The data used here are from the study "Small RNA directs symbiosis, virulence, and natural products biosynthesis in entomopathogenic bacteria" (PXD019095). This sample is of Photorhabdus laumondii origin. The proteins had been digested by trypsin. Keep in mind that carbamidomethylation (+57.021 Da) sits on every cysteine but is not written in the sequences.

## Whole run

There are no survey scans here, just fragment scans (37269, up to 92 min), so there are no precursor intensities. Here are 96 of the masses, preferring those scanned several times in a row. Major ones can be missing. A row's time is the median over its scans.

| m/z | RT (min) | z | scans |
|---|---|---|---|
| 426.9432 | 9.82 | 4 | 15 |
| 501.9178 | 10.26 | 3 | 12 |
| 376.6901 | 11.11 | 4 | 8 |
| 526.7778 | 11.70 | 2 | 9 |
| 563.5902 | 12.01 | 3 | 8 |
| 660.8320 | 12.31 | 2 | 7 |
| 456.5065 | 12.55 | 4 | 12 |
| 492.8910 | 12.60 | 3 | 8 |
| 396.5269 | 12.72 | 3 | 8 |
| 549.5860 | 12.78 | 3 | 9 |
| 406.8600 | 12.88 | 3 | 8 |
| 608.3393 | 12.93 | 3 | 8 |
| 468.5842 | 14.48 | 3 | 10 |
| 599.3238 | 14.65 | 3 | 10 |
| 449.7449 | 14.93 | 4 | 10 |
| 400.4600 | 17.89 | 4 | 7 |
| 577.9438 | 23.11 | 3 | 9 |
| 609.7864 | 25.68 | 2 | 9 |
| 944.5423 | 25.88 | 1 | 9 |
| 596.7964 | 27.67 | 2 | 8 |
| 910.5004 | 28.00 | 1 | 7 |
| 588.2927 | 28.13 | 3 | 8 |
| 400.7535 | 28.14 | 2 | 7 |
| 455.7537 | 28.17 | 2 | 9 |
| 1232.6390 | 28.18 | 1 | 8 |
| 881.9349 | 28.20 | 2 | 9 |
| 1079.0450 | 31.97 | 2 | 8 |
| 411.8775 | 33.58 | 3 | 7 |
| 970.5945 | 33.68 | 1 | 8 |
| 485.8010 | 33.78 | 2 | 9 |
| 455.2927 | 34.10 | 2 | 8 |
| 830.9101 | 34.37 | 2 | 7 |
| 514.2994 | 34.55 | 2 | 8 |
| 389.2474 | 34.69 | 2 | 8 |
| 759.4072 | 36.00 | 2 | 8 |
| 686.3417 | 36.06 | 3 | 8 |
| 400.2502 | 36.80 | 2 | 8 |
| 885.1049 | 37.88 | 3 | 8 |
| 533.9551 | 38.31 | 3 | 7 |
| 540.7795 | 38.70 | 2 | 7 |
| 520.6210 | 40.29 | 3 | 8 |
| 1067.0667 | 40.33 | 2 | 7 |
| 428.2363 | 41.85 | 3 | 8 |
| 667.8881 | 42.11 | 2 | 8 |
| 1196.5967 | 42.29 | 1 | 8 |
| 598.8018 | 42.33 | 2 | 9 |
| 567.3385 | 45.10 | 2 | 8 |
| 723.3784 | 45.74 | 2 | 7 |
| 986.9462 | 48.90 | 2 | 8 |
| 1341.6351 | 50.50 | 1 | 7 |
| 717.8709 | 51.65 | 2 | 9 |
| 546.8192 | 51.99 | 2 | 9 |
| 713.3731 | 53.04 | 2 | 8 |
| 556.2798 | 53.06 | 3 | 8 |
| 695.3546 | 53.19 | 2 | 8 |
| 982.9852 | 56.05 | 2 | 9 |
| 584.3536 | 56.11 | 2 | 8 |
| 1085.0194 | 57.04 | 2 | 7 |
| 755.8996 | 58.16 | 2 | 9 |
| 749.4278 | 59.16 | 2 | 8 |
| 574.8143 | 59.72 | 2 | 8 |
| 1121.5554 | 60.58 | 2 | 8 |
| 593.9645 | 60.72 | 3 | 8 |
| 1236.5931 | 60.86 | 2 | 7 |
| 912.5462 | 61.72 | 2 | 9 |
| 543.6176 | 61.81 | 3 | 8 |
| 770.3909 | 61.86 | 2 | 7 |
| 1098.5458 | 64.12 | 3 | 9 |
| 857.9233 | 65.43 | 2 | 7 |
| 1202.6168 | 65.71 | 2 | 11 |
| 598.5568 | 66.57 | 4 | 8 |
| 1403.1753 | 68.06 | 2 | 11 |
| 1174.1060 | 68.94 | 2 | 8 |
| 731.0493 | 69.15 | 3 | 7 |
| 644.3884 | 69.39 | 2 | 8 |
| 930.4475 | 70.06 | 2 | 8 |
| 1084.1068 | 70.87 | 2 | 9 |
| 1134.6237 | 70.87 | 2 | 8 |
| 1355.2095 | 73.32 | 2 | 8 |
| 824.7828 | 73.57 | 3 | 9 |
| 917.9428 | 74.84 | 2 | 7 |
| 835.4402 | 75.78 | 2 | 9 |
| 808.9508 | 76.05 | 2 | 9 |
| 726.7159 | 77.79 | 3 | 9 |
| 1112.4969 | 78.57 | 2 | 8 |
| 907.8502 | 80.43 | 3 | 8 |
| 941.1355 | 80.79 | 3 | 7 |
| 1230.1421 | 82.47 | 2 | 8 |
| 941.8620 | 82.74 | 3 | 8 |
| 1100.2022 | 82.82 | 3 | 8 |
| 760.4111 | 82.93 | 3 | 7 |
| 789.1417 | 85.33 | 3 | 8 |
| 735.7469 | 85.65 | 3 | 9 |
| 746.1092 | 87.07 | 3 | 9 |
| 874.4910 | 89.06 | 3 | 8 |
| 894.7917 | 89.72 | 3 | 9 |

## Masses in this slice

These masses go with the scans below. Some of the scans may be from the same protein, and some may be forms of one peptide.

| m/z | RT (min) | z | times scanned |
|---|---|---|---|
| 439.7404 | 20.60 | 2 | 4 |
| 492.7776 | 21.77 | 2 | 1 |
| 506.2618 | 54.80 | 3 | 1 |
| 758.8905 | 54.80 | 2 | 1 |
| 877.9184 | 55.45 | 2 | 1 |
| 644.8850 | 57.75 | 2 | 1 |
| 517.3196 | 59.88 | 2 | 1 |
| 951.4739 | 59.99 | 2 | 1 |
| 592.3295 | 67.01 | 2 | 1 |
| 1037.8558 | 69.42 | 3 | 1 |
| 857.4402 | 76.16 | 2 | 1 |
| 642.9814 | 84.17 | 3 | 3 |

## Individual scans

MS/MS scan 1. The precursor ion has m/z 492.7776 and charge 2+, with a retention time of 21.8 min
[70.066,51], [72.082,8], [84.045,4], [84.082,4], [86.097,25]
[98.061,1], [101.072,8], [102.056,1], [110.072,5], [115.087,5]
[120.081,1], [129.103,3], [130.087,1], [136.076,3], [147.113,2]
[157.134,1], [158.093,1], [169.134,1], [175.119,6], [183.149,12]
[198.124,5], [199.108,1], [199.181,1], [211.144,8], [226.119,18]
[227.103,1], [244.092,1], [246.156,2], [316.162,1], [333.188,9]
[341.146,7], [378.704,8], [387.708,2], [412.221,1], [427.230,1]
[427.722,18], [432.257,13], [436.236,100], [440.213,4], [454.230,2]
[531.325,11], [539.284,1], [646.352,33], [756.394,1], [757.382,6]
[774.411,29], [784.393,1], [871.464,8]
Explained peaks:
70.066: P immonium
72.082: V immonium
84.045: Q-NH3 immonium
86.097: L/I immonium
101.072: Q immonium
158.093: y1-NH3
175.119: y1
183.149: a2
198.124: internal-PQ-CO
211.144: b2
226.119: internal-PQ
244.092: internal-QD
246.156: y2
316.162: y3-NH3
333.188: y3
341.146: internal-PQD
378.704: y7-H2O(2+)
387.708: y7(2+)
427.230: y8-H2O(2+)
427.722: y8-NH3(2+)
432.257: y4
436.236: y8(2+)
440.213: internal-PQDV
454.230: b4
531.325: y5
539.284: internal-PQDVV
646.352: y6
756.394: y7-H2O
757.382: y7-NH3
774.411: y7
871.464: y8
Best match: LPQDVVSAR (confident)
From: RNA helicase (hrpA, A0A6L9JGR8)

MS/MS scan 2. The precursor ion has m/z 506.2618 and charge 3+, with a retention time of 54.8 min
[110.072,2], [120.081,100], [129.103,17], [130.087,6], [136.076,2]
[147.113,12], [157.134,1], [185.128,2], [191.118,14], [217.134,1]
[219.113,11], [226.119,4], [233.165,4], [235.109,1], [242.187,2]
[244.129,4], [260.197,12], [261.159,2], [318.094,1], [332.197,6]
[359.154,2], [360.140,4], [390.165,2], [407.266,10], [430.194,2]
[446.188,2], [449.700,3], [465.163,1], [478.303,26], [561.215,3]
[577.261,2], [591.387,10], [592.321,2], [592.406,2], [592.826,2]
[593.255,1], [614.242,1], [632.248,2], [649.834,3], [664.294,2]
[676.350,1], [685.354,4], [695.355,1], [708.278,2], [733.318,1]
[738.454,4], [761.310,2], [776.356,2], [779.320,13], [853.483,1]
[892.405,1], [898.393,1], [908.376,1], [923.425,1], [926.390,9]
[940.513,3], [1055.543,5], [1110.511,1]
Explained peaks:
120.081: F immonium
129.103: y1-H2O
130.087: y1-NH3
147.113: y1
157.134: internal-IA-CO
185.128: internal-IA
191.118: a2
219.113: b2
233.165: internal-FI-CO
242.187: y2-H2O
244.129: internal-DK
260.197: y2
261.159: internal-FI
318.094: internal-DSD
332.197: internal-FIA
359.154: internal-DKD
390.165: b7(2+)
407.266: y3
430.194: internal-ADKD
446.188: internal-DKDS
465.163: internal-DSDF
478.303: y4
577.261: b5
591.387: y5
592.321: y10(2+)
592.826: y10(2+) 13C
649.834: y11(2+)
664.294: b6
676.350: y12-H2O(2+)
685.354: y12(2+)
738.454: y6
761.310: b7-H2O
779.320: b7
853.483: y7
898.393: a8
908.376: b8-H2O
926.390: b8
940.513: y8
1055.543: y9
1110.511: b10
Best match: FADKDSDFIAFLK (confident)
From: RNA helicase (hrpA, A0A6L9JGR8)

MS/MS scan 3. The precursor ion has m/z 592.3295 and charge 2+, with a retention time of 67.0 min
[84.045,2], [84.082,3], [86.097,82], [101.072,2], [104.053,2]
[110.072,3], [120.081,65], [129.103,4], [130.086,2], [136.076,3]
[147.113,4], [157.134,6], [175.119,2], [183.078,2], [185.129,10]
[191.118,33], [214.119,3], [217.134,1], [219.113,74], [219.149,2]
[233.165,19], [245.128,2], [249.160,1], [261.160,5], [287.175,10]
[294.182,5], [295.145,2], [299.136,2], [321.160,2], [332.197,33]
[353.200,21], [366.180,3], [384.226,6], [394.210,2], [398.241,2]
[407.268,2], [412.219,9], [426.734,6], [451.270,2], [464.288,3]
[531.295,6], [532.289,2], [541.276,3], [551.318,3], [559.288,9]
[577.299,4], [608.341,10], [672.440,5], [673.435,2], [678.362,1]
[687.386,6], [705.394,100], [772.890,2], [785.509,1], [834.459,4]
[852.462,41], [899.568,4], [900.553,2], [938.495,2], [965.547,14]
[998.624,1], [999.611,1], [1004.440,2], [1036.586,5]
Explained peaks:
84.082: K-NH3 immonium
86.097: L/I immonium
120.081: F immonium
129.103: y1-H2O
130.086: y1-NH3
147.113: y1
157.134: internal-AI-CO
185.129: internal-AI
191.118: a2
217.134: internal-FP-CO
219.113: b2
233.165: internal-IF-CO
245.128: internal-FP
261.160: internal-IF
294.182: y2
299.136: internal-PGSG
332.197: b3
353.200: y7(2+)
407.268: y3
412.219: internal-PGSGL
426.734: y8(2+)
464.288: y4
551.318: y5
559.288: internal-PGSGLF
608.341: y6
687.386: y7-H2O
705.394: y7
834.459: y8-H2O
852.462: y8
965.547: y9
1036.586: y10
Best match: FAIFPGSGLFK (confident)
From: RNA helicase (hrpA, A0A6L9JGR8)

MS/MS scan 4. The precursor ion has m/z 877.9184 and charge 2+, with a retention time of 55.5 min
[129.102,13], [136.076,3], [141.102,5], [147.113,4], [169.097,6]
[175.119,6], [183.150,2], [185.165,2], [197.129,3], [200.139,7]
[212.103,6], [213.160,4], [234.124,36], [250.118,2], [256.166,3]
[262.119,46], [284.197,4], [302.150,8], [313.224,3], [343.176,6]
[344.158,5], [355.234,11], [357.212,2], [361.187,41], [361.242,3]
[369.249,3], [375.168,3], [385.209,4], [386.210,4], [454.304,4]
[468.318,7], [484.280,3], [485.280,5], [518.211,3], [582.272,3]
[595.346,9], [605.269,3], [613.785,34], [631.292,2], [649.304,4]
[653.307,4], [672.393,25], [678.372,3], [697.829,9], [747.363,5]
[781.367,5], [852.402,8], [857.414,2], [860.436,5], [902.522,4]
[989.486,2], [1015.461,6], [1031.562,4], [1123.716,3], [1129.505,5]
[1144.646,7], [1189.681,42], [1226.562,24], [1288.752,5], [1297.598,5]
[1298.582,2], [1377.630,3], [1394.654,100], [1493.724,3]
Explained peaks:
136.076: Y immonium
141.102: internal-PA-CO
169.097: internal-PA
175.119: y1
197.129: internal-VP
212.103: internal-PN
234.124: a2
262.119: b2
343.176: b3-H2O
344.158: b3-NH3
361.187: b3
375.168: internal-PNY
582.272: y4
605.269: y10-NH3(2+)
613.785: y10(2+)
649.304: y11(2+)
653.307: y5
697.829: y12(2+)
747.363: y13(2+)
781.367: y6
852.402: y7
1015.461: y8
1129.505: y9
1226.562: y10
1297.598: y11
1298.582: y11 13C
1377.630: y12-NH3
1394.654: y12
1493.724: y13
Best match: NFVPAPNYAQAFMER (confident)
From: RNA helicase (hrpA, A0A6L9JGR8)
Further peaks fit a co-eluting peptide: VIAALVPQLNVVHNIR (2+, m/z 878.53): b2 213.160, b3 284.197, b4 355.234, b5 468.318, y10 1189.681, y11 1288.752

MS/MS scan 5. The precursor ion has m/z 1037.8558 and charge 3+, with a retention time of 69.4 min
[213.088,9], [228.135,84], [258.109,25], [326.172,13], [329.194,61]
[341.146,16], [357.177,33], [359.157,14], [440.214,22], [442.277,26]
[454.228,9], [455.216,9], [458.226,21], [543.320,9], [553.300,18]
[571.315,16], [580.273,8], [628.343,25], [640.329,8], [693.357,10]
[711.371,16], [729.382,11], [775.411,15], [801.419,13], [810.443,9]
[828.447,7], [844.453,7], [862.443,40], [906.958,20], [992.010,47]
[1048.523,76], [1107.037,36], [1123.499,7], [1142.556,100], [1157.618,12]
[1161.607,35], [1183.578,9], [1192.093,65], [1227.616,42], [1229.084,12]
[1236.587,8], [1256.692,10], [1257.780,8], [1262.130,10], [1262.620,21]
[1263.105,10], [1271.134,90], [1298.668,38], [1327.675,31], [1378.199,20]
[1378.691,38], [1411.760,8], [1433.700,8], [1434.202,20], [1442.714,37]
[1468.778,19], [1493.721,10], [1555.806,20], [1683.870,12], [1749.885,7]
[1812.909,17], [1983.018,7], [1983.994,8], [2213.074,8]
Explained peaks:
228.135: b2
258.109: internal-QE
329.194: y3
341.146: internal-QET-H2O
357.177: b3
359.157: internal-QET
440.214: b4-H2O
442.277: y4
458.226: b4
543.320: a5
553.300: b5-H2O
571.315: b5
628.343: y6
640.329: b6-H2O
711.371: b7-H2O
729.382: b7
775.411: y7
810.443: b8-H2O
828.447: b8
862.443: y8
906.958: y16(2+)
992.010: y18(2+)
1048.523: y9
1107.037: y20(2+)
1142.556: y21(2+)
1161.607: y10
1183.578: y22-NH3(2+)
1192.093: y22(2+)
1227.616: y23(2+)
1298.668: y11
1327.675: y25(2+)
1378.199: y26(2+)
1378.691: y26(2+) 13C
1411.760: y12
1433.700: y27-H2O(2+)
1434.202: y27-NH3(2+)
1442.714: y27(2+)
1468.778: y13
1555.806: y14
1683.870: y15
1812.909: y16
1983.018: y18
1983.994: y18 13C
2213.074: y20
Best match: VQETLSAVADDGIEQSGLHIWSFGELPGR (confident)
From: RNA helicase (hrpA, A0A6L9JGR8)

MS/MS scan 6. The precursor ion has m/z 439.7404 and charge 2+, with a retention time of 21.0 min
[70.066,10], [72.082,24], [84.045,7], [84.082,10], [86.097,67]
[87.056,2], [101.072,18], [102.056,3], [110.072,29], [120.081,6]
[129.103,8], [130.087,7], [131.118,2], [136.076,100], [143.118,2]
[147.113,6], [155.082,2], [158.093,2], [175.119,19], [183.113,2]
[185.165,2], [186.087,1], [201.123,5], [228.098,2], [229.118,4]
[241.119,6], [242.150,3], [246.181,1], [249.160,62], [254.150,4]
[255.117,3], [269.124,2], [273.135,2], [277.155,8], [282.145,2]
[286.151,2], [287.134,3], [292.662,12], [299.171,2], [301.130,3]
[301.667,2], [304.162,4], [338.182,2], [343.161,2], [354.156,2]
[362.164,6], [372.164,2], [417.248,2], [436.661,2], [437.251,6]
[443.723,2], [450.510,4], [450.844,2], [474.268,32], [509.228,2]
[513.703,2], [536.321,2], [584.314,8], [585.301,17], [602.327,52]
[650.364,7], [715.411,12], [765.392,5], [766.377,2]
Explained peaks:
84.045: E-H2O immonium
86.097: L/I immonium
101.072: Q immonium
102.056: E immonium
136.076: Y immonium
158.093: y1-NH3
175.119: y1
186.087: internal-QG
242.150: internal-LQ
249.160: a2
277.155: b2
286.151: y2-H2O
287.134: y2-NH3
292.662: y5-H2O(2+)
299.171: internal-LQG
301.667: y5(2+)
304.162: y2
417.248: y3
474.268: y4
584.314: y5-H2O
585.301: y5-NH3
602.327: y5
715.411: y6
Best match: YLQGIER (confident)
From: RNA helicase (hrpA, A0A6L9JGR8)
Further peaks fit a co-eluting peptide: LDNVVYR (2+, m/z 439.74): b2 229.118, y2 338.182, b3 343.161, y3 437.251, y4 536.321, y5 650.364, y6 765.392

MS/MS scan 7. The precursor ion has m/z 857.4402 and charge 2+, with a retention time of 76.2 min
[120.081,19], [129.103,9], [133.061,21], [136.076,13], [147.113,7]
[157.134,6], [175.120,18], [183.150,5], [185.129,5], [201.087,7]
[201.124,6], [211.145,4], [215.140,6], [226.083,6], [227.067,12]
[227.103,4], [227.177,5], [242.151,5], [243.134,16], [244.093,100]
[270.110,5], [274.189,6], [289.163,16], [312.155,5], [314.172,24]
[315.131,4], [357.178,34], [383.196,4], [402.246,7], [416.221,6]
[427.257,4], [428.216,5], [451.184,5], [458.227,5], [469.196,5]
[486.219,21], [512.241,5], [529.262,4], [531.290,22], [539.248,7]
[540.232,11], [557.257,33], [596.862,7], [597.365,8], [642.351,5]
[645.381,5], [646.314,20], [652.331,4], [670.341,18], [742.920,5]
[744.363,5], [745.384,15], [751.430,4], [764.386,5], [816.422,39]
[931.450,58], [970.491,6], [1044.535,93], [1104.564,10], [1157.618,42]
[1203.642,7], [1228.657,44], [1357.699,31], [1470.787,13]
Explained peaks:
157.134: internal-AI-CO
175.120: y1
185.129: internal-AI
201.087: internal-EA
215.140: internal-LE-CO
226.083: b2-H2O
227.067: b2-NH3
227.177: internal-II
242.151: internal-QL
243.134: internal-LE
244.093: b2
289.163: y2
314.172: internal-LEA
357.178: b3
402.246: y3
427.257: internal-LEAI
458.227: a4
469.196: b4-NH3
486.219: b4
529.262: a5
531.290: y4
539.248: b5-H2O
540.232: b5-NH3
557.257: b5
642.351: a6
646.314: y5
652.331: b6-H2O
670.341: b6
745.384: y6
816.422: y7
931.450: y8
1044.535: y9
1157.618: y10
1228.657: y11
1357.699: y12
1470.787: y13
Best match: DQLEAIIDAVDELNR (confident)
From: RNA helicase (hrpA, A0A6L9JGR8)

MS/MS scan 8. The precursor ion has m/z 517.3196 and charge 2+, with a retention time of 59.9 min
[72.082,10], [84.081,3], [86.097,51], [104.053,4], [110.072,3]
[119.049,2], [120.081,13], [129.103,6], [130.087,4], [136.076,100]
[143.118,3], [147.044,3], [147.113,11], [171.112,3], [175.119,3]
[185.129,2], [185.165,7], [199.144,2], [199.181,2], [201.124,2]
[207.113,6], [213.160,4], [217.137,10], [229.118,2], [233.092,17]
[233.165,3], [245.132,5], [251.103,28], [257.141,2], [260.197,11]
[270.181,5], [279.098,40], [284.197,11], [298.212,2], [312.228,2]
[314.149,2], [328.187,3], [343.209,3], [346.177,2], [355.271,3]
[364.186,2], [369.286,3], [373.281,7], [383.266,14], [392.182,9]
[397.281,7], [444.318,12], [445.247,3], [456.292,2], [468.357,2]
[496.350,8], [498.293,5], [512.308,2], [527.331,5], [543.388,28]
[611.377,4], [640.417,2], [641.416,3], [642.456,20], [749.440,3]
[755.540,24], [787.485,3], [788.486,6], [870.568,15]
Explained peaks:
72.082: V immonium
84.081: K-NH3 immonium
86.097: L/I immonium
129.103: y1-H2O
130.087: y1-NH3
136.076: Y immonium
143.118: internal-VA-CO
147.113: y1
171.112: internal-VA
185.129: internal-AL
185.165: internal-LV-CO
199.144: internal-VV
201.124: internal-DL-CO
213.160: internal-LV
229.118: internal-DL
251.103: a2
260.197: y2
270.181: internal-VVA
279.098: b2
284.197: internal-VAL
298.212: internal-ALI
312.228: internal-LVV
328.187: internal-DLV
355.271: y3-H2O
364.186: a3
373.281: y3
383.266: internal-LVVA
392.182: b3
397.281: internal-VALI
444.318: y4
543.388: y5
642.456: y6
755.540: y7
870.568: y8
Best match: YDLVVALIK (confident)
From: RNA helicase (hrpA, A0A6L9JGR8)

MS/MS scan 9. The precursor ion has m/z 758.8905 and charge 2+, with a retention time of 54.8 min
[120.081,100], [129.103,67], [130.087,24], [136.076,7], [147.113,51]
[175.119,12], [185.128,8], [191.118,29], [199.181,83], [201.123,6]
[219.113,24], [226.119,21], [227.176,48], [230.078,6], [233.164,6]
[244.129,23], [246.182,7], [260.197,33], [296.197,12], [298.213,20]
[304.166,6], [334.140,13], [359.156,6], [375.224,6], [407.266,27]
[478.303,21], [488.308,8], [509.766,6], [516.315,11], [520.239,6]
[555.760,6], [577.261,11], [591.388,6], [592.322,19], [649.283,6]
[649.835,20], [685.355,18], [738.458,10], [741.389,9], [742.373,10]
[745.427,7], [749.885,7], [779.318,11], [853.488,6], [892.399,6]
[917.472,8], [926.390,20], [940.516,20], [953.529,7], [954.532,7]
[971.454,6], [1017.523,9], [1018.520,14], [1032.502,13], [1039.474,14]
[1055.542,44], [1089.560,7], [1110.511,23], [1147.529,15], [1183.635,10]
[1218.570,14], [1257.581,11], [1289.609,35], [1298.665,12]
The same neutral mass as scan 2, at another charge and at about the same time. Shared peaks include that scan's y5, y6, y7, y8, y9, y10(2+), y11(2+) and y12(2+).
Explained peaks:
120.081: F immonium
129.103: y1-H2O
130.087: y1-NH3
147.113: y1
185.128: internal-IA
191.118: a2
219.113: b2
244.129: internal-DK
260.197: y2
334.140: b3
359.156: internal-DKD
407.266: y3
478.303: y4
520.239: b9(2+)
555.760: b10(2+)
577.261: b5
591.388: y5
592.322: y10(2+)
649.835: y11(2+)
685.355: y12(2+)
738.458: y6
749.885: parent-H2O(2+)
779.318: b7
853.488: y7
926.390: b8
940.516: y8
1039.474: b9
1055.542: y9
1110.511: b10
1183.635: y10
1257.581: b11
1298.665: y11
Best match: FADKDSDFIAFLK (confident)
From: RNA helicase (hrpA, A0A6L9JGR8)

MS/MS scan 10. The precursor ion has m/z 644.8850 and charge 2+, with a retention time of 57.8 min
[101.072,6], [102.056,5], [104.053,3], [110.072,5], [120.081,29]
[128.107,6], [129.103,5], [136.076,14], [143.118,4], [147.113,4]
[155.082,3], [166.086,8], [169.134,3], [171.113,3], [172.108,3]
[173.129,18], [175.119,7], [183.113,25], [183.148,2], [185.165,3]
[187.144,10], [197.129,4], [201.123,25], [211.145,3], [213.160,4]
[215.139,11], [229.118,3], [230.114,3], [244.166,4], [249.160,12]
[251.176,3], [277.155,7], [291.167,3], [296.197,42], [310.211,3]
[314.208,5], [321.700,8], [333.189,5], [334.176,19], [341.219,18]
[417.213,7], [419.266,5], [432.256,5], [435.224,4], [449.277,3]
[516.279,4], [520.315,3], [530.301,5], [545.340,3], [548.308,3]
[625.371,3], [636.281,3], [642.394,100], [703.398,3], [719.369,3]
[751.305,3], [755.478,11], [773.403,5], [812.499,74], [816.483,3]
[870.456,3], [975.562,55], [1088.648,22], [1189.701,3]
Explained peaks:
136.076: Y immonium
143.118: internal-GL-CO
171.113: internal-GL
173.129: a2
175.119: y1
183.113: b2-H2O
183.148: internal-LP-CO
185.165: internal-IV-CO
187.144: internal-TL-CO
197.129: internal-TL-H2O
201.123: b2
211.145: internal-LP
213.160: internal-IV
215.139: internal-TL
249.160: internal-LY-CO
277.155: internal-LY
296.197: b3-H2O
310.211: internal-PIV
314.208: b3
321.700: y6(2+)
333.189: y3
334.176: internal-LYG
432.256: y4
435.224: internal-TLYG
516.279: b5-H2O
545.340: y5
625.371: y6-NH3
642.394: y6
755.478: y7
812.499: y8
975.562: y9
1088.648: y10
1189.701: y11
Best match: VTLYGLPIVASR (confident)
From: RNA helicase (hrpA, A0A6L9JGR8)

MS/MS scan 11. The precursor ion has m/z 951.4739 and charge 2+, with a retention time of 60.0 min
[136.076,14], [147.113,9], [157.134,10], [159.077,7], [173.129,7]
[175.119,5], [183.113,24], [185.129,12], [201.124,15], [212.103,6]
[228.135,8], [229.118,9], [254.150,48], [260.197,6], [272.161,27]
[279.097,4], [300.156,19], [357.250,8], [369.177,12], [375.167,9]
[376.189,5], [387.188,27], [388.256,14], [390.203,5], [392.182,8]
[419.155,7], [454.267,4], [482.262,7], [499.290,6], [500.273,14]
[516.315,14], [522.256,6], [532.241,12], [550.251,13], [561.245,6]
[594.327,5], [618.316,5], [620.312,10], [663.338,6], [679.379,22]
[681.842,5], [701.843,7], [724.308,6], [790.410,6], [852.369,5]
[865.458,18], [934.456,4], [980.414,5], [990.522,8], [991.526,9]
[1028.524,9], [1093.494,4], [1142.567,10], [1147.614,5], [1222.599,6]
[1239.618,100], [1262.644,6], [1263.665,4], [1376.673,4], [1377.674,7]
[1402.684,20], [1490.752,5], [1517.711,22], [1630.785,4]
Explained peaks:
136.076: Y immonium
147.113: y1
157.134: internal-AL-CO
159.077: internal-SA
173.129: a2
183.113: b2-H2O
185.129: internal-AL
201.124: b2
212.103: internal-PN
229.118: internal-LD
254.150: b3-H2O
260.197: y2
272.161: b3
279.097: internal-DY
300.156: internal-ALD
375.167: internal-YPN
387.188: internal-SALD
388.256: y4
392.182: internal-LDY
482.262: b5-H2O
499.290: y5-NH3
500.273: b5
516.315: y5
561.245: internal-PNYW
620.312: y10(2+)
663.338: b6
679.379: y6
701.843: y11(2+)
724.308: internal-PNYWY
852.369: internal-PNYWYQ
865.458: y7
1028.524: y8
1142.567: y9
1222.599: y10-NH3
1239.618: y10
1402.684: y11
1517.711: y12
1630.785: y13
Best match: ISALDYPNYWYQGALK (confident)
From: RNA helicase (hrpA, A0A6L9JGR8)

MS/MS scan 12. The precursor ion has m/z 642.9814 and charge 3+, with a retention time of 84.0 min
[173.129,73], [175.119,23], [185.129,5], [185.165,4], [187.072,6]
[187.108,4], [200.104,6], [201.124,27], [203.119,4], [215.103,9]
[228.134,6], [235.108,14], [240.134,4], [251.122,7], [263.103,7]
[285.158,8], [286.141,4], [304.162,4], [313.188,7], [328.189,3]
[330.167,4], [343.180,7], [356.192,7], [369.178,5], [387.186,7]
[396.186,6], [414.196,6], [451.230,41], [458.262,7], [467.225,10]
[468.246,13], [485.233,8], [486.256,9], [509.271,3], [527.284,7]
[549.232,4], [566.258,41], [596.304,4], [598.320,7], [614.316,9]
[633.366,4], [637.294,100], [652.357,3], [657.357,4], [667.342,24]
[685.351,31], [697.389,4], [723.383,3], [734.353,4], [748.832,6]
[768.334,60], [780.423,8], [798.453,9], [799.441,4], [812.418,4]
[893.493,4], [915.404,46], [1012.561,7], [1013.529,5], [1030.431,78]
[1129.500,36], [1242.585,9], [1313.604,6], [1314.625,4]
Explained peaks:
175.119: y1
286.141: y2-H2O
304.162: y2
343.180: b6(2+)
637.294: parent-NH3(3+)
667.342: b6-H2O
685.351: b6
812.418: b14(2+)
1242.585: y10
1313.604: y11
1314.625: y11 13C
Best match: RNFVPAPNYAQAFM[Oxidation]ER (fairly confident)
From: RNA helicase (hrpA, A0A6L9JGR8)

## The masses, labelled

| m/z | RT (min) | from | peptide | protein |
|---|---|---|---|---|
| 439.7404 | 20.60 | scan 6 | YLQGIER | hrpA |
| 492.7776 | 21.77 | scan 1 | LPQDVVSAR | hrpA |
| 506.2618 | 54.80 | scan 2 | FADKDSDFIAFLK | hrpA |
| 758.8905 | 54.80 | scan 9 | FADKDSDFIAFLK | hrpA |
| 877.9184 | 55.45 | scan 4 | NFVPAPNYAQAFMER | hrpA |
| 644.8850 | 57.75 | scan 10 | VTLYGLPIVASR | hrpA |
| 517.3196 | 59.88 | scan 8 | YDLVVALIK | hrpA |
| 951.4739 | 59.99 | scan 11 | ISALDYPNYWYQGALK | hrpA |
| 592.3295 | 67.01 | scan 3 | FAIFPGSGLFK | hrpA |
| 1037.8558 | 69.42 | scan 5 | VQETLSAVADDGIEQSGLHIWSFGELPGR | hrpA |
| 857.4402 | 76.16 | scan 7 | DQLEAIIDAVDELNR | hrpA |
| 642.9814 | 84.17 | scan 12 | RNFVPAPNYAQAFM[Oxidation]ER | hrpA |

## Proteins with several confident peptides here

- Scans 1, 2, 3, 4, 5, 6, 7, 8, 9, 10, 11 and 12: 11 peptides of RNA helicase (hrpA, A0A6L9JGR8). These scans cover residues 219-233, 495-507, 599-609, 669-680, 750-758, 790-805, 847-855, 863-878, 947-975 and 1159-1165 of its 1247 residues.